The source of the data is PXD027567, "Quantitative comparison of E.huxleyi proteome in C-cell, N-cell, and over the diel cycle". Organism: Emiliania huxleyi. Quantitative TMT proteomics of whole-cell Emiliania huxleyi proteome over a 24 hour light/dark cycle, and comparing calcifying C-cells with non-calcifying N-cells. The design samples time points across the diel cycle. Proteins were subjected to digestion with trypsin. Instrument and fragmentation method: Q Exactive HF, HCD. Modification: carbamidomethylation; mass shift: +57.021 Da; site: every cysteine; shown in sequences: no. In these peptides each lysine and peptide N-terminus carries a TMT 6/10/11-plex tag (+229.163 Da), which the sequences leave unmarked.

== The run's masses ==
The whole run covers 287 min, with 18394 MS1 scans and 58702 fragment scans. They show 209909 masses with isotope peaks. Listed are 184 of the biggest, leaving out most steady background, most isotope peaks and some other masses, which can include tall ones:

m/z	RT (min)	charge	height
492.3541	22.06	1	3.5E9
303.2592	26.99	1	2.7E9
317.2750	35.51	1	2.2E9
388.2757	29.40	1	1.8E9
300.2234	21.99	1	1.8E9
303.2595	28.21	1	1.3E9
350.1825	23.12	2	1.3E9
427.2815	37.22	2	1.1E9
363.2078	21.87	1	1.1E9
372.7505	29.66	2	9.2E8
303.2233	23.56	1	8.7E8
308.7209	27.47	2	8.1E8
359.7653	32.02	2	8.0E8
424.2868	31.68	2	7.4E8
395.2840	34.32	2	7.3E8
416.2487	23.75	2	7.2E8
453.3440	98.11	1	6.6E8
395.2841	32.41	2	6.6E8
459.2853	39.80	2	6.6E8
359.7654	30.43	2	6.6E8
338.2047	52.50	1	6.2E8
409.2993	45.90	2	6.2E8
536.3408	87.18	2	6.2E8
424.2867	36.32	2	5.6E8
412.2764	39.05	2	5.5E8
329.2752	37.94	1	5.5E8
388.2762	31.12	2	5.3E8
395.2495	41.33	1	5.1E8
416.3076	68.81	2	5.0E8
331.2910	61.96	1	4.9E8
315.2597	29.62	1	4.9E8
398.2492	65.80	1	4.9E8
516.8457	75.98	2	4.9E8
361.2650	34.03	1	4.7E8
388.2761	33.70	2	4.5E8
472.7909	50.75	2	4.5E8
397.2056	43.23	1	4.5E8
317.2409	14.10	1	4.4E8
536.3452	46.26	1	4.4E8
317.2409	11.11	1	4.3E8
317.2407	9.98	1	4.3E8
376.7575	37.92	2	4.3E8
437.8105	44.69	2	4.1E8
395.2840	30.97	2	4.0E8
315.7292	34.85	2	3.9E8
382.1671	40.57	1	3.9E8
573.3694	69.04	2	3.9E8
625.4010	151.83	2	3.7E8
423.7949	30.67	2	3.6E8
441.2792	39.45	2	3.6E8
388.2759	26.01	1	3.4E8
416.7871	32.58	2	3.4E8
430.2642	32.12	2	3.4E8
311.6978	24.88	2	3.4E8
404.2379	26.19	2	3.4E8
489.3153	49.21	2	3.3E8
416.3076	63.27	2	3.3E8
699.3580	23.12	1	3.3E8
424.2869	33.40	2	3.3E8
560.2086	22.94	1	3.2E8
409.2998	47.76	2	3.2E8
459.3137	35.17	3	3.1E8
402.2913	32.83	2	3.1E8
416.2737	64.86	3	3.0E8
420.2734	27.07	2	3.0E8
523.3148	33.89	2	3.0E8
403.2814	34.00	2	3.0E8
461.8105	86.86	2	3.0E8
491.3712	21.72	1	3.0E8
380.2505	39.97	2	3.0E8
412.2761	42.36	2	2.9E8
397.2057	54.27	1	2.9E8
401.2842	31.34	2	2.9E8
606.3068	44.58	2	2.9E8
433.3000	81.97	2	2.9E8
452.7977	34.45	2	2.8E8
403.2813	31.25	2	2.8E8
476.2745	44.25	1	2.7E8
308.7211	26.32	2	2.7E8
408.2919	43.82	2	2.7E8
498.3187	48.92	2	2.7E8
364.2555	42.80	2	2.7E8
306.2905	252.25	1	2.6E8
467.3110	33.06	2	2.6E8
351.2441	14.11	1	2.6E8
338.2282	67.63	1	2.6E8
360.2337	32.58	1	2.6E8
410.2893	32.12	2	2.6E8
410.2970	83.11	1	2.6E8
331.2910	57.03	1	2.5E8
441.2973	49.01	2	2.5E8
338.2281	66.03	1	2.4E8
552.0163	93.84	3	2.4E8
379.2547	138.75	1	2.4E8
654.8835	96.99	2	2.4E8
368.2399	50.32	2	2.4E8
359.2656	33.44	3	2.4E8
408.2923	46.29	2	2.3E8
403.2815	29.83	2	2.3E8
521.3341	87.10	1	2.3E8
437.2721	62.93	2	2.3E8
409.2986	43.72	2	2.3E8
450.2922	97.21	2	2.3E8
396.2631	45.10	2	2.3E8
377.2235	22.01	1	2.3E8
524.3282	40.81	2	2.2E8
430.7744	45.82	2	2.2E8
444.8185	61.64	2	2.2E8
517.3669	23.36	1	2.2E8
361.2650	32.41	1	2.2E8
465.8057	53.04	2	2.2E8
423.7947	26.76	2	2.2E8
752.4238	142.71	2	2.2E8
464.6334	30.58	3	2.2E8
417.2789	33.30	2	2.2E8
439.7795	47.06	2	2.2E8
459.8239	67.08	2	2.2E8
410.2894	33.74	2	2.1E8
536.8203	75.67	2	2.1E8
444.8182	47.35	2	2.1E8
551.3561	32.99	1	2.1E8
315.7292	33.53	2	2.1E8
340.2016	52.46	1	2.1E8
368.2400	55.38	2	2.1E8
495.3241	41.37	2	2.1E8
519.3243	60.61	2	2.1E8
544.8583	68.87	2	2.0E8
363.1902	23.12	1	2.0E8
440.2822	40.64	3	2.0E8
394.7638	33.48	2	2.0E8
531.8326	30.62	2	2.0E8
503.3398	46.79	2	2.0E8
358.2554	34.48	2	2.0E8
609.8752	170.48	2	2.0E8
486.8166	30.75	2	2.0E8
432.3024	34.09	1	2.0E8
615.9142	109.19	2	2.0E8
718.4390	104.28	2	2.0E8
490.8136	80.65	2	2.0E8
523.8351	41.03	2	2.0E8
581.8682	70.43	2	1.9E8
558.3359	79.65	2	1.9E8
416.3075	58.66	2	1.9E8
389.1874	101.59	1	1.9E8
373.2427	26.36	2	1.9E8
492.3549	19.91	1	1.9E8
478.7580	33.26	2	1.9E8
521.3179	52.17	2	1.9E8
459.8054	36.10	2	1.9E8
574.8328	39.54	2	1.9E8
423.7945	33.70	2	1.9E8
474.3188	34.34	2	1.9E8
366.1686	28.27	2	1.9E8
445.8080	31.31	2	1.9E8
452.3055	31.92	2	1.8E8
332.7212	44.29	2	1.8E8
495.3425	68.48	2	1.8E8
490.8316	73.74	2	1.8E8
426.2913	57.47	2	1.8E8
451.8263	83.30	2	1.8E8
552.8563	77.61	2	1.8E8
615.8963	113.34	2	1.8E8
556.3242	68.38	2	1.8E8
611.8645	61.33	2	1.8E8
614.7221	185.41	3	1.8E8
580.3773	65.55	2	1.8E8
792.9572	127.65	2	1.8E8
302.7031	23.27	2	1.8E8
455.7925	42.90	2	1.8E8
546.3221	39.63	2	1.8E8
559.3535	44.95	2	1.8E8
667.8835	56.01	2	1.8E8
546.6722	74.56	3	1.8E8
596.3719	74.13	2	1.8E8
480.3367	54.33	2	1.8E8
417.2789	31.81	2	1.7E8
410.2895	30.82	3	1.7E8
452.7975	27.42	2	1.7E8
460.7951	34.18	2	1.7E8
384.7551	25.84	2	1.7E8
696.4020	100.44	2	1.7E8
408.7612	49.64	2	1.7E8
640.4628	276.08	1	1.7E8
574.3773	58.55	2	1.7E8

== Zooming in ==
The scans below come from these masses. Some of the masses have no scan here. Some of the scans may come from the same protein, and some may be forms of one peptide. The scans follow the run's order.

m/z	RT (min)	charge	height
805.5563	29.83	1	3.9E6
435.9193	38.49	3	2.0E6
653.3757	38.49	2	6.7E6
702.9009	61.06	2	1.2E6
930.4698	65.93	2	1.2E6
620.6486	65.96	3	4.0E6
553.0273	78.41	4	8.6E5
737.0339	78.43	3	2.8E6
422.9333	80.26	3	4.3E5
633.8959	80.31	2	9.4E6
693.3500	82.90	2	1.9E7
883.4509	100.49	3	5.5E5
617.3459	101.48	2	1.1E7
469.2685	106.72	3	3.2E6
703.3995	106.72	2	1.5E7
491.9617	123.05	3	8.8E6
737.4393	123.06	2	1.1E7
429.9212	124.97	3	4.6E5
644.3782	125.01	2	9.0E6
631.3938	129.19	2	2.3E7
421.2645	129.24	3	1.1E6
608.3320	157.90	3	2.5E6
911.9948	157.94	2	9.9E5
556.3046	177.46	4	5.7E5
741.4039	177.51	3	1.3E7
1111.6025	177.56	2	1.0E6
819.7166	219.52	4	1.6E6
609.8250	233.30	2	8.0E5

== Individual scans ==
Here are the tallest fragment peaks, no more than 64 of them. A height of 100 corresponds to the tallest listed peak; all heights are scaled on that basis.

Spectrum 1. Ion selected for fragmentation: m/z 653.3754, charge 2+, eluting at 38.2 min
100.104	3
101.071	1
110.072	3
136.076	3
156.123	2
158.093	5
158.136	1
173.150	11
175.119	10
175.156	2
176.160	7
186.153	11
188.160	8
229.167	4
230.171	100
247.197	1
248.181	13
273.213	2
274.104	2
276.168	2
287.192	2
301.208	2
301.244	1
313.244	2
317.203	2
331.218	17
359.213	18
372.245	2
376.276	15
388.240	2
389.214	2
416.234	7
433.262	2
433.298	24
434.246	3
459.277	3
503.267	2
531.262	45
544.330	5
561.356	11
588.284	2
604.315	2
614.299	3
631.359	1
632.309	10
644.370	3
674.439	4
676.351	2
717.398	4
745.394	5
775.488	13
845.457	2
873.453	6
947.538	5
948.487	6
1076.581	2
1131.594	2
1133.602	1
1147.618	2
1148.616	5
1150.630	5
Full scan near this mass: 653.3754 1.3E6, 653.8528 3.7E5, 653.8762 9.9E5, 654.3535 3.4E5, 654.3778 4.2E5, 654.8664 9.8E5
Assignments:
- 101.071: Q immonium
- 230.171: whole tag
- 274.104: internal GDT
- 331.218: a1+
- 359.213: b1+
- 376.276: y1+
- 416.234: b2+
- 433.298: y2+
- 503.267: a3+
- 531.262: b3+
- 544.330: y3-NH3+
- 561.356: y3+
- 604.315: a4+
- 614.299: b4-H2O+
- 632.309: b4+
- 644.370: parent-H2O++
- 674.439: y4+
- 717.398: a5+
- 745.394: b5+
- 775.488: y5+
- 845.457: a6+
- 873.453: b6+
- 947.538: y7+
Likeliest peptide: EGDTLQGK
Match probability: 99%
Source protein: H(+)-exporting diphosphatase (EMIHUDRAFT_439740, R1DXH8)

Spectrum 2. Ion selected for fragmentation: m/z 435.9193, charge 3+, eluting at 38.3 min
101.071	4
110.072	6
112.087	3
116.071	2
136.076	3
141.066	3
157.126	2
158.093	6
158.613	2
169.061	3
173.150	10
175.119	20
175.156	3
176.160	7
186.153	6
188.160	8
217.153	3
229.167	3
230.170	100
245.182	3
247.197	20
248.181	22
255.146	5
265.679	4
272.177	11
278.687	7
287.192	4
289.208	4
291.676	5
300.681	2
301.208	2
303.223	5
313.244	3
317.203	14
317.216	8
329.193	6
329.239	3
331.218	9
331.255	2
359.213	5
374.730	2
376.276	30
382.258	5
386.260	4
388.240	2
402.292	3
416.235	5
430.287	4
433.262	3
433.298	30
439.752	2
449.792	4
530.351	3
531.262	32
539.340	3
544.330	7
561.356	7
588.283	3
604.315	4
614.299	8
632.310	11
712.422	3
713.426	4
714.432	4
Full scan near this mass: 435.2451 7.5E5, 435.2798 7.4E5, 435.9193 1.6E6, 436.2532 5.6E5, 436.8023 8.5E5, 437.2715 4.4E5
The same neutral mass as scan 1, in a different charge state and at about the same time. Recurring here: scan 1's b1+, b2+, b3+, b4+, y1+, y2+ and y3+.
Assignments:
- 101.071: Q immonium
- 217.153: y2++
- 230.170: whole tag
- 331.218: a1+
- 359.213: b1+
- 376.276: y1+
- 416.235: b2+
- 433.298: y2+
- 531.262: b3+
- 544.330: y3-NH3+
- 561.356: y3+
- 604.315: a4+
- 614.299: b4-H2O+
- 632.310: b4+
Likeliest peptide: EGDTLQGK
Match probability: 99%
Source protein: H(+)-exporting diphosphatase (EMIHUDRAFT_439740, R1DXH8)

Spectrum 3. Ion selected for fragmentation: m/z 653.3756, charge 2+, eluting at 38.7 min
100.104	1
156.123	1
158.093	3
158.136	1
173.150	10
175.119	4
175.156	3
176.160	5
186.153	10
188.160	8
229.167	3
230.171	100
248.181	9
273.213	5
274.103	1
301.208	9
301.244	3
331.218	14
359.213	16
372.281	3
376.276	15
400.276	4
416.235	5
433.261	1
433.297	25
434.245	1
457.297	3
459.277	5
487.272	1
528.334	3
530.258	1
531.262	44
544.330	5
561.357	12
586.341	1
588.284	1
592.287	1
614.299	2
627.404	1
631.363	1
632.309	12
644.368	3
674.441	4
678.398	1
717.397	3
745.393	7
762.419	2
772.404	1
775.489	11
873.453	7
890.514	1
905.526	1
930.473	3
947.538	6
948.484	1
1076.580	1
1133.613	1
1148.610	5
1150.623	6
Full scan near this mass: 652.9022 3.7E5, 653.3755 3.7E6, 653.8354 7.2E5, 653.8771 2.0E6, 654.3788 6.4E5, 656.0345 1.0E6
The same precursor as scan 1. Shared peaks include that scan's b5+, b6+, y1+, y2+, y3+, y4+, y5+ and y7+.
Assignments:
- 230.171: whole tag
- 274.103: internal GDT
- 331.218: a1+
- 359.213: b1+
- 376.276: y1+
- 416.235: b2+
- 433.297: y2+
- 531.262: b3+
- 544.330: y3-NH3+
- 561.357: y3+
- 614.299: b4-H2O+
- 632.309: b4+
- 644.368: parent-H2O++
- 674.441: y4+
- 717.397: a5+
- 745.393: b5+
- 775.489: y5+
- 873.453: b6+
- 890.514: y6+
- 930.473: b7+
- 947.538: y7+
Likeliest peptide: EGDTLQGK
Match probability: 99%
Source protein: H(+)-exporting diphosphatase (EMIHUDRAFT_439740, R1DXH8)

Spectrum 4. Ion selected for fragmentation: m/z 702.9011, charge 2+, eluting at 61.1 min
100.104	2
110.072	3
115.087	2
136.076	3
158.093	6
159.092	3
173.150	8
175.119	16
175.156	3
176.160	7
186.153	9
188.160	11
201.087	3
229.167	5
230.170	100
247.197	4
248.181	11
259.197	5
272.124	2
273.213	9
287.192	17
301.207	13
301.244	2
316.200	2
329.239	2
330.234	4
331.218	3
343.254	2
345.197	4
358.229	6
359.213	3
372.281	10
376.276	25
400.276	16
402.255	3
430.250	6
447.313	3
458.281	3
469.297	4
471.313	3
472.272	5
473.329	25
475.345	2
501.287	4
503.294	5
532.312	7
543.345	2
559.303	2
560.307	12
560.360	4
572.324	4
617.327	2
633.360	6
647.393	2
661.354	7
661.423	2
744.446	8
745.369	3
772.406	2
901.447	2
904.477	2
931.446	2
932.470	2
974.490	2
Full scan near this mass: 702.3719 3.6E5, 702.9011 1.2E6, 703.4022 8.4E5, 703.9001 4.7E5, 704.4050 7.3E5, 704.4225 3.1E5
Assignments:
- 230.170: whole tag
- 259.197: a1+
- 272.124: internal PSS
- 287.192: b1+
- 372.281: a2+
- 376.276: y1+
- 400.276: b2+
- 473.329: y2+
- 532.312: a3+
- 560.307: b3+
- 560.360: y3+
- 633.360: a4+
- 647.393: y4+
- 661.354: b4+
- 744.446: y5+
- 904.477: a7+
- 932.470: b7+
Likeliest peptide: GLCTPSSPK
Match probability: 99%
Source protein: H(+)-exporting diphosphatase (EMIHUDRAFT_439740, R1DXH8)

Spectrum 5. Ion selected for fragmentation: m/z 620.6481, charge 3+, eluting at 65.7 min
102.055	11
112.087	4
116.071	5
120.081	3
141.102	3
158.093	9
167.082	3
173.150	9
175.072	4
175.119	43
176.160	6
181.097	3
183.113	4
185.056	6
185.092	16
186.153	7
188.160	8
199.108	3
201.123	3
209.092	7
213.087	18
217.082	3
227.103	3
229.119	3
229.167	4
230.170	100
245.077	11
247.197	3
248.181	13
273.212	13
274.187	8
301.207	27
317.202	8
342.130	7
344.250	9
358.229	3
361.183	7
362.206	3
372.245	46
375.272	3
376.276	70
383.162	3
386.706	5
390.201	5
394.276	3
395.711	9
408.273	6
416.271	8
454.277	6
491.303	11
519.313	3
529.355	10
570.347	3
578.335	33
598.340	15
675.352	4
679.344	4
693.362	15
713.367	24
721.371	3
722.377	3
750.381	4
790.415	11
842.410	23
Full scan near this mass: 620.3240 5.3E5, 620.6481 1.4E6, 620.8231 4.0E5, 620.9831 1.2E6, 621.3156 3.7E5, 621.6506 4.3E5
Assignments:
- 102.055: E immonium
- 185.092: internal PD-CO
- 199.108: internal PE-CO
- 201.123: internal EV-CO
- 209.092: internal PE-H2O
- 213.087: internal PD
- 217.082: internal ED-CO
- 227.103: internal PE
- 229.119: internal EV
- 230.170: whole tag
- 245.077: internal ED
- 273.212: a1+
- 301.207: b1+
- 342.130: internal PED
- 344.250: a2+
- 372.245: b2+
- 376.276: y1+
- 386.706: y5-H2O++
- 395.711: y5++
- 491.303: y2+
- 570.347: a4+
- 578.335: y3+
- 598.340: b4+
- 675.352: y4-H2O+
- 693.362: y4+
- 713.367: b5+
- 790.415: y5+
- 842.410: b6+
Likeliest peptide: AAPEDEVEPDSDK
Match probability: 99%
Source protein: H(+)-exporting diphosphatase (EMIHUDRAFT_439740, R1DXH8)

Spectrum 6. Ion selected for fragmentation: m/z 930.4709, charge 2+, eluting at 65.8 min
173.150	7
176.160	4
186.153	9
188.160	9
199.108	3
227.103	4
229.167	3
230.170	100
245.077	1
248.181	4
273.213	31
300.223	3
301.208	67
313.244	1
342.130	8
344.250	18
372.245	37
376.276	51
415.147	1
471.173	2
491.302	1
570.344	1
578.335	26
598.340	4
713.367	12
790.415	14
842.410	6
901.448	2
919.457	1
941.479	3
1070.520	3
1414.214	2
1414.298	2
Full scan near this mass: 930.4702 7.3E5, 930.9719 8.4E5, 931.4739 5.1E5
The same neutral mass as scan 5, in a different charge state and at about the same time. Shared peaks include that scan's b2+, b4+, b5+, b6+, y1+, y2+, y3+ and y5+.
Assignments:
- 199.108: internal PE-CO
- 227.103: internal PE
- 230.170: whole tag
- 245.077: internal ED
- 273.213: a1+
- 301.208: b1+
- 342.130: internal PED
- 344.250: a2+
- 372.245: b2+
- 376.276: y1+
- 415.147: internal PDSD
- 471.173: internal PEDE
- 491.302: y2+
- 570.344: a4+
- 578.335: y3+
- 598.340: b4+
- 713.367: b5+
- 790.415: y5+
- 842.410: b6+
- 901.448: y6-H2O+
- 919.457: y6+
- 941.479: b7+
- 1070.520: b8+
Likeliest peptide: AAPEDEVEPDSDK
Match probability: 99%
Source protein: H(+)-exporting diphosphatase (EMIHUDRAFT_439740, R1DXH8)

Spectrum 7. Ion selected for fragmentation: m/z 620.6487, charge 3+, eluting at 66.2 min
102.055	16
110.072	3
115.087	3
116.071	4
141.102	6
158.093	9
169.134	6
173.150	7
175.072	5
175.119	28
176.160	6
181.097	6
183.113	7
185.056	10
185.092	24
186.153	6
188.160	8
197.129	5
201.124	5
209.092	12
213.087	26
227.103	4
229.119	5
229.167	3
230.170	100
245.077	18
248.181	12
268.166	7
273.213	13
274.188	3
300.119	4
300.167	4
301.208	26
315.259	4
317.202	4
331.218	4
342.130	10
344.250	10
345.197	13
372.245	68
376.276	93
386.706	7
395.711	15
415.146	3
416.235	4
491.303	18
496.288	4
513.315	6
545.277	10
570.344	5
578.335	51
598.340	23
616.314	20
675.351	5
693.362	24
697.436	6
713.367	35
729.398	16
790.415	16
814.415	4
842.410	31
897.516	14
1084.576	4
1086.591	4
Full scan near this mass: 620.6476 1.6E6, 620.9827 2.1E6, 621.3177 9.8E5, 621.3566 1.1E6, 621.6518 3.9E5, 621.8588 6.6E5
The same precursor as scan 5. The peaks in common include that scan's b5+, b6+, y1+, y2+, y3+, y4+, y5+ and y5++.
Assignments:
- 102.055: E immonium
- 185.092: internal PD-CO
- 201.124: internal EV-CO
- 209.092: internal PE-H2O
- 213.087: internal PD
- 227.103: internal PE
- 229.119: internal EV
- 230.170: whole tag
- 245.077: internal ED
- 273.213: a1+
- 300.119: internal PDS
- 301.208: b1+
- 342.130: internal PED
- 344.250: a2+
- 372.245: b2+
- 376.276: y1+
- 386.706: y5-H2O++
- 395.711: y5++
- 415.146: internal PDSD
- 491.303: y2+
- 570.344: a4+
- 578.335: y3+
- 598.340: b4+
- 675.351: y4-H2O+
- 693.362: y4+
- 713.367: b5+
- 790.415: y5+
- 814.415: a6+
- 842.410: b6+
Likeliest peptide: AAPEDEVEPDSDK
Match probability: 99%
Source protein: H(+)-exporting diphosphatase (EMIHUDRAFT_439740, R1DXH8)

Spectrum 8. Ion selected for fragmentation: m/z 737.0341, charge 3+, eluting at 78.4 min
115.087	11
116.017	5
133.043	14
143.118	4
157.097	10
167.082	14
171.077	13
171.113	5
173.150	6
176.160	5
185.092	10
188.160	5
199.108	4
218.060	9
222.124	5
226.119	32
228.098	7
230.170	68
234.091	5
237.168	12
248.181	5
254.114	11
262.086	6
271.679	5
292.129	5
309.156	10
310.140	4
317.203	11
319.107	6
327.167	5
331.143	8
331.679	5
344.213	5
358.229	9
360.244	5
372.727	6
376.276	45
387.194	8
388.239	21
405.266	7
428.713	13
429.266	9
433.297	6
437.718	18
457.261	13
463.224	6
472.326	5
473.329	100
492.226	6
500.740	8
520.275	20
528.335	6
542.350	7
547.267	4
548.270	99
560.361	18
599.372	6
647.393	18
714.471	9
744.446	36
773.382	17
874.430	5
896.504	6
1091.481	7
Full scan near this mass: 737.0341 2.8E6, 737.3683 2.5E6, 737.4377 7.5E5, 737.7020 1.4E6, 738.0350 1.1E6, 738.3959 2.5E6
Against scan 4, the neutral mass is about 804.29 Da heavier. The peaks in common include scan 4's y1+, y2+, y3+, y4+ and y5+. Moved by the same mass: that scan's b1+ to 1091.481 (b8+ here).
Assignments:
- 133.043: C(cam) immonium
- 143.118: internal GL-CO
- 157.097: internal PS-CO
- 167.082: internal PS-H2O
- 171.113: internal GL
- 185.092: internal PS
- 199.108: internal TP
- 218.060: internal CG
- 226.119: internal PQ
- 230.170: whole tag
- 234.091: internal TC-CO
- 237.168: y2++
- 262.086: internal TC
- 271.679: y3-H2O++
- 309.156: internal PQT-H2O
- 317.203: b1+
- 319.107: internal TCG
- 327.167: internal PQT
- 331.143: internal CGL
- 360.244: a2+
- 372.727: y5++
- 376.276: y1+
- 388.239: b2+
- 473.329: y2+
- 520.275: a3+
- 542.350: y3-H2O+
- 548.270: b3+
- 560.361: y3+
- 647.393: y4+
- 744.446: y5+
- 773.382: b5+
- 874.430: b6+
- 1091.481: b8+
Likeliest peptide: SACPQTCGLCTPSSPK
Match probability: 99%
Source protein: H(+)-exporting diphosphatase (EMIHUDRAFT_439740, R1DXH8)

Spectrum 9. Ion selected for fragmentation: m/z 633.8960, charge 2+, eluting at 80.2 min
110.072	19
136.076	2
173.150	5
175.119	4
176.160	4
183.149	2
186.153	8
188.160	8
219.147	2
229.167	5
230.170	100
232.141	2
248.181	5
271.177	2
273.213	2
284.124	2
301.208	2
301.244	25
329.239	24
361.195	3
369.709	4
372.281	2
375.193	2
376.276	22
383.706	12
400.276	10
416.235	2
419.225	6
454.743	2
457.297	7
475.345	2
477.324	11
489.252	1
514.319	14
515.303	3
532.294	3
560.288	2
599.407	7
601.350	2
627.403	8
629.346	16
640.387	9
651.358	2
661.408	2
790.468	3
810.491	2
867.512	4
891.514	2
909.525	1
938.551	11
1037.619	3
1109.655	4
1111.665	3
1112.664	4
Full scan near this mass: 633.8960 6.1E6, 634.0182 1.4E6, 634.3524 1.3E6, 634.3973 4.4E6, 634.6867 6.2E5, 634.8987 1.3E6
Assignments:
- 136.076: Y immonium
- 230.170: whole tag
- 301.244: a1+
- 329.239: b1+
- 372.281: a2+
- 376.276: y1+
- 400.276: b2+
- 457.297: b3+
- 477.324: y2+
- 514.319: b4+
- 599.407: a5+
- 627.403: b5+
- 640.387: y3+
- 790.468: b6+
- 810.491: y5+
- 867.512: y6+
- 891.514: b7+
- 938.551: y7+
Likeliest peptide: VAGGIYTK
Match probability: 99%
Source protein: H(+)-exporting diphosphatase (EMIHUDRAFT_439740, R1DXH8)

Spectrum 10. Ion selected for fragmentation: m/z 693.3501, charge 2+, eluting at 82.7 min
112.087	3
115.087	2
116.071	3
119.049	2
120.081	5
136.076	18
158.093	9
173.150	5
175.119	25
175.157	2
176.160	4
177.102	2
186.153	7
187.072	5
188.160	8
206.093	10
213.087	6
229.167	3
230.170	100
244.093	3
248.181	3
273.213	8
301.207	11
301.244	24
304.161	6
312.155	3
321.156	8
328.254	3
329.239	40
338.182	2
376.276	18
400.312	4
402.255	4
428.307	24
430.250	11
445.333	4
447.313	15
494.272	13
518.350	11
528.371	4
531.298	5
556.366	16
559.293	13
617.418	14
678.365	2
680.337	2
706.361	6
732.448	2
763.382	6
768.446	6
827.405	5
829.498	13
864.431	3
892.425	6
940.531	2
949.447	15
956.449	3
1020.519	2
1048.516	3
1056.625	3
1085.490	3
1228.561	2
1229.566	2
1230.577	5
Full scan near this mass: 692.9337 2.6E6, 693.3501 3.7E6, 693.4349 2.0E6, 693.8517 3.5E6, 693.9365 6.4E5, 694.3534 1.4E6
Assignments:
- 112.087: R-NH3 immonium
- 120.081: F immonium
- 136.076: Y immonium
- 158.093: y1-NH3+
- 175.119: y1+
- 230.170: whole tag
- 244.093: internal GEG
- 273.213: a1+
- 301.207: b1+
- 321.156: y2-NH3+
- 338.182: y2+
- 402.255: a2+
- 430.250: b2+
- 494.272: y4+
- 531.298: a3+
- 559.293: b3+
- 678.365: a4+
- 680.337: y6+
- 706.361: b4+
- 763.382: b5+
- 827.405: y7+
- 864.431: a6+
- 892.425: b6+
- 949.447: b7+
- 956.449: y8+
- 1020.519: a8+
- 1048.516: b8+
- 1085.490: y9+
Likeliest peptide: AEEFGEGVYR
Match probability: 99%
Source protein: H(+)-exporting diphosphatase (EMIHUDRAFT_439740, R1DXH8)
Likely interfering peptide: VVQPDVAAK (2+), giving y1+ 376.276, b2+ 428.307, y2+ 447.313, y3+ 518.350, b3+ 556.366, y4+ 617.418, y5+ 732.448, b5+ 768.446, y6+ 829.498, y8+ 1056.625

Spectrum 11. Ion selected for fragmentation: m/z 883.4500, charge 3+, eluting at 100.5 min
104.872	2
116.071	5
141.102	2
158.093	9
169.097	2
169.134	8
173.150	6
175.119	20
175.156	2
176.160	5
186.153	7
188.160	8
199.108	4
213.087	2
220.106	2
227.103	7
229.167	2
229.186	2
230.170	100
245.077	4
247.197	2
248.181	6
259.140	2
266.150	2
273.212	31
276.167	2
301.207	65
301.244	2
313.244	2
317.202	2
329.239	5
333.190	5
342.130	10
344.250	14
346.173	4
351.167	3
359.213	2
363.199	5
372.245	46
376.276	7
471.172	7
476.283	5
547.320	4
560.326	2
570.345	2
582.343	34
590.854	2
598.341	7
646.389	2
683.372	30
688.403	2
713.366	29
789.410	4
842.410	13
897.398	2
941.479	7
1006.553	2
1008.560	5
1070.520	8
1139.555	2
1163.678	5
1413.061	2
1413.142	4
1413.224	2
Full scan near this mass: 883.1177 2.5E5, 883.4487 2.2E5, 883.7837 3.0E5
Assignments:
- 141.102: internal AP-CO
- 158.093: y1-NH3+
- 169.097: internal AP
- 175.119: y1+
- 199.108: internal PE-CO
- 213.087: internal PD
- 227.103: internal PE
- 230.170: whole tag
- 245.077: internal ED
- 259.140: y2-NH3+
- 273.212: a1+
- 276.167: y2+
- 301.207: b1+
- 342.130: internal PED
- 344.250: a2+
- 346.173: y3-NH3+
- 363.199: y3+
- 372.245: b2+
- 471.172: internal PEDE
- 476.283: y4+
- 547.320: y5+
- 560.326: internal SDK
- 570.345: a4+
- 582.343: y8++
- 598.341: b4+
- 646.389: y6+
- 683.372: y10++
- 688.403: internal KCVA
- 713.366: b5+
- 789.410: y12++
- 842.410: b6+
- 941.479: b7+
- 1070.520: b8+
- 1163.678: y8+
Likeliest peptide: AAPEDEVEPDSDKCVAISTR with an M+1 precursor
Match probability: 99%
Source protein: H(+)-exporting diphosphatase (EMIHUDRAFT_439740, R1DXH8)

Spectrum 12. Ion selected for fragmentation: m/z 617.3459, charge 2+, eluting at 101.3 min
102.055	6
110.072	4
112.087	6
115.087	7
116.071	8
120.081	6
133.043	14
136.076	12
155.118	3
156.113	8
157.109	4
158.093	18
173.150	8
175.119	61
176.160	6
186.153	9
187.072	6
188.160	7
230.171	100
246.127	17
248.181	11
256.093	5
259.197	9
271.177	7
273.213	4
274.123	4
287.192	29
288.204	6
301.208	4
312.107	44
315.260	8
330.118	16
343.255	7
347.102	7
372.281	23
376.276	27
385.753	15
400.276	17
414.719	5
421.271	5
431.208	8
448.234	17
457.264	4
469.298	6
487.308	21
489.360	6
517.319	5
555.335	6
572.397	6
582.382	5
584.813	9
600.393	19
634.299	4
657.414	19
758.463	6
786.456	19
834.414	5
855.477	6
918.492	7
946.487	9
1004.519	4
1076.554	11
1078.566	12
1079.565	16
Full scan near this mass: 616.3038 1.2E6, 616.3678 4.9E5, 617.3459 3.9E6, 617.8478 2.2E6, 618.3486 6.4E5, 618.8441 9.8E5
Assignments:
- 102.055: E immonium
- 112.087: R-NH3 immonium
- 133.043: C(cam) immonium
- 157.109: y1-H2O+
- 158.093: y1-NH3+
- 175.119: y1+
- 230.171: whole tag
- 259.197: a1+
- 271.177: y2-NH3+
- 287.192: b1+
- 288.204: y2+
- 347.102: internal GEC
- 372.281: a2+
- 400.276: b2+
- 431.208: y3-NH3+
- 448.234: y3+
- 469.298: b3-H2O+
- 487.308: b3+
- 572.397: a4+
- 582.382: b4-H2O+
- 600.393: b4+
- 634.299: y5+
- 657.414: b5+
- 758.463: a6+
- 786.456: b6+
- 834.414: y7+
- 918.492: a7+
- 946.487: b7+
Likeliest peptide: GISLGECIR
Match probability: 99%
Source protein: H(+)-exporting diphosphatase (EMIHUDRAFT_439740, R1DXH8)

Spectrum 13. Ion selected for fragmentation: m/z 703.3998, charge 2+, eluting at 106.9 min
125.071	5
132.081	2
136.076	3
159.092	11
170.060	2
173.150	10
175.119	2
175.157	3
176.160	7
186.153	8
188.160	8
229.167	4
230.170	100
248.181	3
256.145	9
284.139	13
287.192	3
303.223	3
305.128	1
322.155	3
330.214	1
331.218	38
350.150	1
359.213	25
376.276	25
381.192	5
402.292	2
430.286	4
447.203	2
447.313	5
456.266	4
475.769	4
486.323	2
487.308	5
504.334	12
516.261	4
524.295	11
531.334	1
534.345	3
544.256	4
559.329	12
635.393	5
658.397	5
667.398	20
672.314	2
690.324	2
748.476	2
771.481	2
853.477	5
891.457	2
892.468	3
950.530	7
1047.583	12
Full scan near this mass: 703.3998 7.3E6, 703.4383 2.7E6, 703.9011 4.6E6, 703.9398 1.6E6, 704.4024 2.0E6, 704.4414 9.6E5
Assignments:
- 136.076: Y immonium
- 159.092: W immonium
- 230.170: whole tag
- 256.145: internal PW-CO
- 284.139: internal PW
- 322.155: internal WY-CO
- 331.218: a1+
- 350.150: internal WY
- 359.213: b1+
- 376.276: y1+
- 381.192: internal PPW
- 447.203: internal PWY
- 456.266: b2+
- 475.769: y5++
- 486.323: y2-H2O+
- 487.308: y2-NH3+
- 504.334: y2+
- 524.295: y6++
- 544.256: internal PPWY
- 667.398: y3+
- 672.314: internal PPWYQ
- 853.477: y4+
- 950.530: y5+
- 1047.583: y6+
Likeliest peptide: EPPWYQK
Match probability: 99%
Source protein: H(+)-exporting diphosphatase (EMIHUDRAFT_439740, R1DXH8)

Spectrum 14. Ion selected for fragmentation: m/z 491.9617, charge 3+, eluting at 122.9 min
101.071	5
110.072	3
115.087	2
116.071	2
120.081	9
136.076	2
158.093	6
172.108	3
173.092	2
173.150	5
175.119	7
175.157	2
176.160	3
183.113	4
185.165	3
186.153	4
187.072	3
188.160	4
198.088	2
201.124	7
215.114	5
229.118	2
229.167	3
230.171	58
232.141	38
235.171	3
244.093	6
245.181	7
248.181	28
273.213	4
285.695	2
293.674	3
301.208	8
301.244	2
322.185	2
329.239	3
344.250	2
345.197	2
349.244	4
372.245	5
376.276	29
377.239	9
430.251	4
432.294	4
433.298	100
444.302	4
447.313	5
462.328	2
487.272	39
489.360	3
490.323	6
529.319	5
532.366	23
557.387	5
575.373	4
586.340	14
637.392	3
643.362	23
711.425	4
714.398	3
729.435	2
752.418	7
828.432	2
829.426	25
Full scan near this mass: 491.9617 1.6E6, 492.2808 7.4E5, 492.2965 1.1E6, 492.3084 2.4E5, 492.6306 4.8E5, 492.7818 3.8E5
Assignments:
- 187.072: internal AD
- 201.124: internal DL-CO
- 229.118: internal DL
- 230.171: whole tag
- 244.093: internal GAD
- 273.213: a1+
- 301.208: b1+
- 344.250: a2+
- 372.245: b2+
- 376.276: y1+
- 433.298: y2+
- 487.272: b3+
- 532.366: y3+
- 586.340: b4+
- 643.362: b5+
- 714.398: b6+
- 829.426: b7+
Likeliest peptide: AADVGADLVGK
Match probability: 99%
Source protein: H(+)-exporting diphosphatase (EMIHUDRAFT_439740, R1DXH8)

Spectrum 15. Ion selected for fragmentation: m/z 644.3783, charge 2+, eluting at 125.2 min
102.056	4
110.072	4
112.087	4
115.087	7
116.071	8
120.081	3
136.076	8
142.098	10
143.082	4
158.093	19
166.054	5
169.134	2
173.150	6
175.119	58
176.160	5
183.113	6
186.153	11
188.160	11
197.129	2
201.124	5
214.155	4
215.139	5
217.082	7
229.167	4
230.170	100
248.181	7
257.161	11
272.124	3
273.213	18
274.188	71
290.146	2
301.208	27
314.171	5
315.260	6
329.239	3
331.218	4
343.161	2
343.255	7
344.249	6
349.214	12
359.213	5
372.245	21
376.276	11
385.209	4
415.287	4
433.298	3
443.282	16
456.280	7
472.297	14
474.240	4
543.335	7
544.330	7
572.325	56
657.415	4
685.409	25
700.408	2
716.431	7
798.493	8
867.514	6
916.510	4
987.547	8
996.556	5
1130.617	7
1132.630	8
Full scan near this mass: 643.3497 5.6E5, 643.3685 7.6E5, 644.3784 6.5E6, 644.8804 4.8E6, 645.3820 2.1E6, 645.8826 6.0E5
Assignments:
- 102.056: E immonium
- 112.087: R-NH3 immonium
- 115.087: internal AA-CO
- 143.082: internal AA
- 158.093: y1-NH3+
- 175.119: y1+
- 183.113: internal IS-H2O
- 201.124: internal IS
- 217.082: internal SE
- 230.170: whole tag
- 257.161: y2-NH3+
- 272.124: internal AAE
- 273.213: a1+
- 274.188: y2+
- 301.208: b1+
- 314.171: internal AEI
- 344.249: a2+
- 372.245: b2+
- 385.209: internal AAEI
- 415.287: a3+
- 443.282: b3+
- 544.330: a4+
- 572.325: b4+
- 657.415: a5+
- 685.409: b5+
- 716.431: y6+
- 798.493: b6+
- 867.514: b7-H2O+
- 916.510: y8+
- 987.547: y9+
- 996.556: b8-H2O+
Likeliest peptide: AAAEIISEVR
Match probability: 99%
Source protein: H(+)-exporting diphosphatase (EMIHUDRAFT_439740, R1DXH8)

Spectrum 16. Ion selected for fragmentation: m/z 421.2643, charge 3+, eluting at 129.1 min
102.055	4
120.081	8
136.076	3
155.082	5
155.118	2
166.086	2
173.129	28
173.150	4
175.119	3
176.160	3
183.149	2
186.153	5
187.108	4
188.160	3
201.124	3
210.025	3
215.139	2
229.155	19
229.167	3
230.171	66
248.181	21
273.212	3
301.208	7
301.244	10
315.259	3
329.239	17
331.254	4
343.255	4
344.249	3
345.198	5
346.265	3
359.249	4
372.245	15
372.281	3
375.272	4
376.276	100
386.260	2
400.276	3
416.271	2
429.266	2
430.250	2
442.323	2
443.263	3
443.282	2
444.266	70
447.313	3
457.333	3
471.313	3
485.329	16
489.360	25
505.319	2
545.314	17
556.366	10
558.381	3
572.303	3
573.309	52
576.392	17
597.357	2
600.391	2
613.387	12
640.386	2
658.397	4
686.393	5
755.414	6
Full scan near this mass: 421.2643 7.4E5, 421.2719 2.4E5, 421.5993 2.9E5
Assignments:
- 102.055: E immonium
- 173.129: internal LS-CO
- 201.124: internal LS
- 230.171: whole tag
- 301.244: a1+
- 329.239: b1+
- 359.249: y1-NH3+
- 376.276: y1+
- 416.271: a2+
- 444.266: b2+
- 489.360: y2+
- 545.314: a3+
- 558.381: y3-H2O+
- 573.309: b3+
- 576.392: y3+
- 658.397: a4+
- 686.393: b4+
- 755.414: b5-H2O+
Likeliest peptide: VDELSLK
Match probability: 90%
Source protein: H(+)-exporting diphosphatase (EMIHUDRAFT_439740, R1DXH8)

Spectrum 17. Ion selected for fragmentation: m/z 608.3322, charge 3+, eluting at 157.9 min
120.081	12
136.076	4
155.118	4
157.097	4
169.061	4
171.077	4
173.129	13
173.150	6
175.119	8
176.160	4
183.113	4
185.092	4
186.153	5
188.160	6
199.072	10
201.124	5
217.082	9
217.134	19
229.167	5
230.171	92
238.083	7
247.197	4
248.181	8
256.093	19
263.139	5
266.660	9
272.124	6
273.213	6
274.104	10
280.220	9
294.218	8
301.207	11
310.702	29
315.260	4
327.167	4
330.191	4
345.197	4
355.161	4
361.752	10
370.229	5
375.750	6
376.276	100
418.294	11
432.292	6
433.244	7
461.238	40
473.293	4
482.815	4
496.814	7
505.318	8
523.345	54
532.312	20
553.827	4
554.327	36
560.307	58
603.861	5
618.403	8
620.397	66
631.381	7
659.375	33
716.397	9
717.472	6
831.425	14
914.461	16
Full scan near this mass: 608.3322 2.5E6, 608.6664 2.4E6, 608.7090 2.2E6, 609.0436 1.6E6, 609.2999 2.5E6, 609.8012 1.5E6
Assignments:
- 120.081: F immonium
- 157.097: internal VG
- 173.129: internal TV-CO
- 183.113: internal TV-H2O
- 199.072: internal DT-H2O
- 201.124: internal TV
- 217.082: internal DT
- 230.171: whole tag
- 256.093: internal GDT-H2O
- 272.124: internal VGD
- 273.213: a1+
- 274.104: internal GDT
- 301.207: b1+
- 310.702: y3++
- 376.276: y1+
- 433.244: a2+
- 461.238: b2+
- 523.345: y2+
- 532.312: a3+
- 560.307: b3+
- 620.397: y3+
- 631.381: a4+
- 659.375: b4+
- 716.397: b5+
- 831.425: b6+
- 914.461: b7-H2O+
Likeliest peptide: ACVVGDTVGDPFK
Match probability: 99%
Source protein: H(+)-exporting diphosphatase (EMIHUDRAFT_439740, R1DXH8)

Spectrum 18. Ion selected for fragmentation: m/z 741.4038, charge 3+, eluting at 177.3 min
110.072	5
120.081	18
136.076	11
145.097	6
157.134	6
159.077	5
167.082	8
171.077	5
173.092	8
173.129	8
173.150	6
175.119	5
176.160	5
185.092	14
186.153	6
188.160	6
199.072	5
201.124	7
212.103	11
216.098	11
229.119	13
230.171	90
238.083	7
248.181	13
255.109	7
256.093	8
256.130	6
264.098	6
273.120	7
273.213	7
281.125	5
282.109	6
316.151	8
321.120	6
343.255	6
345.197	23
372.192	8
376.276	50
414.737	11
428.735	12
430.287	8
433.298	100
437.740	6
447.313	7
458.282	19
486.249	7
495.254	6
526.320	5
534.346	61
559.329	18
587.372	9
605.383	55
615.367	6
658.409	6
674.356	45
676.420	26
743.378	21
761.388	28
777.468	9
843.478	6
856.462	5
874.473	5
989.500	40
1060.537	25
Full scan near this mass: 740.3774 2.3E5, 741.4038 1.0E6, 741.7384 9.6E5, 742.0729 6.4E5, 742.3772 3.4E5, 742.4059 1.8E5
Assignments:
- 145.097: internal TA-CO
- 159.077: internal TG
- 173.092: internal TA
- 173.129: internal SL-CO
- 201.124: internal SL
- 216.098: internal NT
- 229.119: internal LD
- 230.171: whole tag
- 255.109: internal GNT-H2O
- 273.120: internal GNT
- 316.151: internal DSL
- 345.197: b1+
- 376.276: y1+
- 430.287: a2+
- 433.298: y2+
- 458.282: b2+
- 534.346: y3+
- 559.329: b3+
- 587.372: y4-H2O+
- 605.383: y4+
- 658.409: y5-H2O+
- 674.356: b4+
- 676.420: y5+
- 743.378: b5-H2O+
- 761.388: b5+
- 777.468: y6+
- 856.462: b6-H2O+
- 874.473: b6+
- 989.500: b7+
- 1060.537: b8+
Likeliest peptide: DITDSLDALGNTTAATGK
Match probability: 99%
Source protein: H(+)-exporting diphosphatase (EMIHUDRAFT_439740, R1DXH8)

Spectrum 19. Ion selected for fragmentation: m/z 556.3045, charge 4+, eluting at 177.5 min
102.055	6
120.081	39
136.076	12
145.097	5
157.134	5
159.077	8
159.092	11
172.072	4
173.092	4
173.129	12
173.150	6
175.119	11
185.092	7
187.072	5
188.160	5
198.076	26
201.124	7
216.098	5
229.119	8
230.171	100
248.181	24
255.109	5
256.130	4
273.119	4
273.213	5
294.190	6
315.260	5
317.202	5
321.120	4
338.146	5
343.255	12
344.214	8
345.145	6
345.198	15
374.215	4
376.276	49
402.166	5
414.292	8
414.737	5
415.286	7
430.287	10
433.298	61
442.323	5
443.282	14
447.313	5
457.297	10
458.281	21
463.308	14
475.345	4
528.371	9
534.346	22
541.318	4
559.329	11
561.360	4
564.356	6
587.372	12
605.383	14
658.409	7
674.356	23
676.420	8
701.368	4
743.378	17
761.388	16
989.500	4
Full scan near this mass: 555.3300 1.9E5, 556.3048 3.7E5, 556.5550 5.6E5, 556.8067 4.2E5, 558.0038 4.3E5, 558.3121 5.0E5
The same neutral mass as scan 18, at another charge and at about the same time. Shared peaks include that scan's b4+, b5+, b7+, y1+, y2+, y3+, y4+ and y5+.
Assignments:
- 230.171: whole tag
- 255.109: internal GNT-H2O
- 273.119: internal GNT
- 294.190: y4-H2O++
- 317.202: a1+
- 345.198: b1+
- 376.276: y1+
- 415.286: y2-H2O+
- 430.287: a2+
- 433.298: y2+
- 458.281: b2+
- 534.346: y3+
- 541.318: b3-H2O+
- 559.329: b3+
- 587.372: y4-H2O+
- 605.383: y4+
- 658.409: y5-H2O+
- 674.356: b4+
- 676.420: y5+
- 743.378: b5-H2O+
- 761.388: b5+
- 989.500: b7+
Likeliest peptide: DITDSLDALGNTTAATGK
Match probability: 99%
Source protein: H(+)-exporting diphosphatase (EMIHUDRAFT_439740, R1DXH8)

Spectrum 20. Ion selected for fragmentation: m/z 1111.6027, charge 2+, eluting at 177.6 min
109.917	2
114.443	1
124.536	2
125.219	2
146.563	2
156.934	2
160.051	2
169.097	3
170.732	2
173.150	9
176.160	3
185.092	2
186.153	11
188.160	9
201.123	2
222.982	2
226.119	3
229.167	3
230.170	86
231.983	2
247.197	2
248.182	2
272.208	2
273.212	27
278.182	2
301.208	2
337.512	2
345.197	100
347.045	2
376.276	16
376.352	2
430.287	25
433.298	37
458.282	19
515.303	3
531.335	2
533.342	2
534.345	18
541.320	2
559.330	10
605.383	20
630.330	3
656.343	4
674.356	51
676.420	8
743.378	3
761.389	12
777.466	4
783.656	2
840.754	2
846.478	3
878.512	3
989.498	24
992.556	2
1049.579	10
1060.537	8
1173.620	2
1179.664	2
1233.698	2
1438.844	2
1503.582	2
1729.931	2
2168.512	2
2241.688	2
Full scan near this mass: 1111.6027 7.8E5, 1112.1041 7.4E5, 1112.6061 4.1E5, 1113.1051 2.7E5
The same neutral mass as scan 18, in a different charge state and at about the same time. Recurring here: that scan's b7+, b8+, y1+, y2+, y3+, y4+, y5+ and y6+.
Assignments:
- 201.123: internal SL
- 230.170: whole tag
- 345.197: b1+
- 376.276: y1+
- 430.287: a2+
- 433.298: y2+
- 458.282: b2+
- 531.335: a3+
- 534.345: y3+
- 541.320: b3-H2O+
- 559.330: b3+
- 605.383: y4+
- 656.343: b4-H2O+
- 674.356: b4+
- 676.420: y5+
- 743.378: b5-H2O+
- 761.389: b5+
- 777.466: y6+
- 878.512: y7+
- 989.498: b7+
- 992.556: y8+
- 1049.579: y9+
- 1060.537: b8+
- 1173.620: b9+
- 1233.698: y11+
Likeliest peptide: DITDSLDALGNTTAATGK
Match probability: 99%
Source protein: H(+)-exporting diphosphatase (EMIHUDRAFT_439740, R1DXH8)

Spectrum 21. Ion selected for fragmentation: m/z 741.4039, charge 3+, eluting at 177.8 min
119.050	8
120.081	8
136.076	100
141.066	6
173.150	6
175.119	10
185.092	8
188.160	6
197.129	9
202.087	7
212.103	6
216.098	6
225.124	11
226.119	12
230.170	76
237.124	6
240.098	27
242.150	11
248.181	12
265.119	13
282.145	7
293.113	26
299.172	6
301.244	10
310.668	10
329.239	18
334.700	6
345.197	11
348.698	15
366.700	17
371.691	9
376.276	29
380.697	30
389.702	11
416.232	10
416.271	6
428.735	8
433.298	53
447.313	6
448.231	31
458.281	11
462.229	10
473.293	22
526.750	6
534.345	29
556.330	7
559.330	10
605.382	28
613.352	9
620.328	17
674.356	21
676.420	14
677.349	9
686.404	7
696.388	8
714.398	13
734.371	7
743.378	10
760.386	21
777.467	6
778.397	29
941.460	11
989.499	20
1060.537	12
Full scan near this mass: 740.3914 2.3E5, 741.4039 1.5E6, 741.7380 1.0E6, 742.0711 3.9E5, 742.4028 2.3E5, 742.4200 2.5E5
Same precursor as scan 18. Shared peaks include that scan's b7+, b8+, y1+, y2+, y3+, y4+, y5+ and y6+.
Assignments:
- 230.170: whole tag
- 242.150: internal ALG
- 345.197: b1+
- 376.276: y1+
- 416.271: y2-NH3+
- 433.298: y2+
- 458.281: b2+
- 534.345: y3+
- 559.330: b3+
- 605.382: y4+
- 674.356: b4+
- 676.420: y5+
- 743.378: b5-H2O+
- 777.467: y6+
- 989.499: b7+
- 1060.537: b8+
Likeliest peptide: DITDSLDALGNTTAATGK
Match probability: 99%
Source protein: H(+)-exporting diphosphatase (EMIHUDRAFT_439740, R1DXH8)

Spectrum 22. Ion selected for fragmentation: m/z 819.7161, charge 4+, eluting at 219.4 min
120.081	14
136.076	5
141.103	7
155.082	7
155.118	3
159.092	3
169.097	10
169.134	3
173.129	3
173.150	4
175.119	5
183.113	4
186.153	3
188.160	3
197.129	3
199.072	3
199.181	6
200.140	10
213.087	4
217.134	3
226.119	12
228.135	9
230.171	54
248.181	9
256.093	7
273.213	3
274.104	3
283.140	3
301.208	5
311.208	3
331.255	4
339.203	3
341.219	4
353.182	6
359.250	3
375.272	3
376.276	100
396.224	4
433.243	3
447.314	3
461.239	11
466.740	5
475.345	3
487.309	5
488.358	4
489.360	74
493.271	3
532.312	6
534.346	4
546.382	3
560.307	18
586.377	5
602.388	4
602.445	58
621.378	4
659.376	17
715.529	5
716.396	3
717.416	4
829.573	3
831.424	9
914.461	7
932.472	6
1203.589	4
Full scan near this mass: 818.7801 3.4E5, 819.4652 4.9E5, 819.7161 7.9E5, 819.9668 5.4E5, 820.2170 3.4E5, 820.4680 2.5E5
Assignments:
- 120.081: F immonium
- 141.103: internal PA-CO
- 155.082: internal GP
- 169.097: internal PA
- 200.140: internal LN-CO
- 213.087: internal DP
- 226.119: internal GPA
- 228.135: internal LN
- 230.171: whole tag
- 256.093: internal GDT-H2O
- 273.213: a1+
- 274.104: internal GDT
- 301.208: b1+
- 339.203: internal GPAL
- 341.219: internal LNI
- 359.250: y1-NH3+
- 376.276: y1+
- 396.224: internal PALN
- 433.243: a2+
- 461.239: b2+
- 489.360: y2+
- 532.312: a3+
- 560.307: b3+
- 602.388: internal PFK
- 602.445: y3+
- 659.376: b4+
- 715.529: y4+
- 716.396: b5+
- 717.416: internal DPFK
- 829.573: y5+
- 831.424: b6+
- 914.461: b7-H2O+
- 932.472: b7+
- 1203.589: b10+
Likeliest peptide: ACVVGDTVGDPFKDTSGPALNILIK with an M+1 precursor
Match probability: 99%
Source protein: H(+)-exporting diphosphatase (EMIHUDRAFT_439740, R1DXH8)

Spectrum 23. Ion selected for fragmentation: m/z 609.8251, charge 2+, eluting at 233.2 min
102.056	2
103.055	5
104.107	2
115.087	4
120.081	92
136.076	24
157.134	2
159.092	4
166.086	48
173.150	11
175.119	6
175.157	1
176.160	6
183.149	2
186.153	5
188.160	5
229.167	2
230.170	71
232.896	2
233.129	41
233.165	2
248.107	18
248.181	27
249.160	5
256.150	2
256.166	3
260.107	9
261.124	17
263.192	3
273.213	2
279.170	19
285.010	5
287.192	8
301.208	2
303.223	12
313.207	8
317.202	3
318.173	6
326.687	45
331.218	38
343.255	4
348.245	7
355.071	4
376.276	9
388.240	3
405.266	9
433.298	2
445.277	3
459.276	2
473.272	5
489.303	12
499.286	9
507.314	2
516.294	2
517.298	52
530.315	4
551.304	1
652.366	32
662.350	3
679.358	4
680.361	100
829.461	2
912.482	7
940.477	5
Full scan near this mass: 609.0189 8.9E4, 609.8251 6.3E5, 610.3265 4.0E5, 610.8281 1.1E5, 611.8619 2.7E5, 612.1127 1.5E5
Assignments:
- 120.081: F immonium
- 136.076: Y immonium
- 159.092: W immonium
- 166.086: y1+
- 230.170: whole tag
- 233.129: internal YP-CO
- 261.124: internal YP
- 279.170: y2+
- 303.223: a1+
- 331.218: b1+
- 489.303: a2+
- 499.286: b2-H2O+
- 517.298: b2+
- 652.366: a3+
- 662.350: b3-H2O+
- 680.361: b3+
- 912.482: a5+
- 940.477: b5+
Likeliest peptide: TWYPYLF
Match probability: 90%
Source protein: H(+)-exporting diphosphatase (EMIHUDRAFT_439740, R1DXH8)

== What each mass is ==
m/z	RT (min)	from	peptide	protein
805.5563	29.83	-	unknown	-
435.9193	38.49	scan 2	EGDTLQGK	H(+)-exporting diphosphatase (R1DXH8)
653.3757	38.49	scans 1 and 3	EGDTLQGK	H(+)-exporting diphosphatase (R1DXH8)
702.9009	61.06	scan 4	GLCTPSSPK	H(+)-exporting diphosphatase (R1DXH8)
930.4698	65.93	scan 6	AAPEDEVEPDSDK	H(+)-exporting diphosphatase (R1DXH8)
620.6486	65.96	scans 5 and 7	AAPEDEVEPDSDK	H(+)-exporting diphosphatase (R1DXH8)
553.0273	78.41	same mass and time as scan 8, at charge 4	SACPQTCGLCTPSSPK	H(+)-exporting diphosphatase (R1DXH8)
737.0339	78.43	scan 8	SACPQTCGLCTPSSPK	H(+)-exporting diphosphatase (R1DXH8)
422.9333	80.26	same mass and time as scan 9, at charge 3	VAGGIYTK	H(+)-exporting diphosphatase (R1DXH8)
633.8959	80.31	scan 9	VAGGIYTK	H(+)-exporting diphosphatase (R1DXH8)
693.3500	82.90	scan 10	AEEFGEGVYR	H(+)-exporting diphosphatase (R1DXH8)
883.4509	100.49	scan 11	AAPEDEVEPDSDKCVAISTR with an M+1 precursor	H(+)-exporting diphosphatase (R1DXH8)
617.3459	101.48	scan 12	GISLGECIR	H(+)-exporting diphosphatase (R1DXH8)
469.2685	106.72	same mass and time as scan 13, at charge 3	EPPWYQK	H(+)-exporting diphosphatase (R1DXH8)
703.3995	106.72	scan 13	EPPWYQK	H(+)-exporting diphosphatase (R1DXH8)
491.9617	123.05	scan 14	AADVGADLVGK	H(+)-exporting diphosphatase (R1DXH8)
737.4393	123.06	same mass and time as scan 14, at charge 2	AADVGADLVGK	H(+)-exporting diphosphatase (R1DXH8)
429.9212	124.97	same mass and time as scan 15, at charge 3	AAAEIISEVR	H(+)-exporting diphosphatase (R1DXH8)
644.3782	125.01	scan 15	AAAEIISEVR	H(+)-exporting diphosphatase (R1DXH8)
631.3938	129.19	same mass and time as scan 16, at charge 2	VDELSLK	H(+)-exporting diphosphatase (R1DXH8)
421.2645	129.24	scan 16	VDELSLK	H(+)-exporting diphosphatase (R1DXH8)
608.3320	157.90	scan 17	ACVVGDTVGDPFK	H(+)-exporting diphosphatase (R1DXH8)
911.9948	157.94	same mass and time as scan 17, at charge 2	ACVVGDTVGDPFK	H(+)-exporting diphosphatase (R1DXH8)
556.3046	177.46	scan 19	DITDSLDALGNTTAATGK	H(+)-exporting diphosphatase (R1DXH8)
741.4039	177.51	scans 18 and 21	DITDSLDALGNTTAATGK	H(+)-exporting diphosphatase (R1DXH8)
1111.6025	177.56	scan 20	DITDSLDALGNTTAATGK	H(+)-exporting diphosphatase (R1DXH8)
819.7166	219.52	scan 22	ACVVGDTVGDPFKDTSGPALNILIK with an M+1 precursor	H(+)-exporting diphosphatase (R1DXH8)
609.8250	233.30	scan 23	TWYPYLF	H(+)-exporting diphosphatase (R1DXH8)

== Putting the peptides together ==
- Scans 1, 2, 3, 4, 5, 6, 7, 8, 9, 10, 11, 12, 13, 14, 15, 16, 17, 18, 19, 20, 21, 22 and 23: 16 peptides of H(+)-exporting diphosphatase (EMIHUDRAFT_439740, R1DXH8). These scans cover residues 16-29, 59-74, 113-119, 275-293, 349-356, 551-568, 628-637, 648-656, 662-691 and 771-795 of its 904 residues.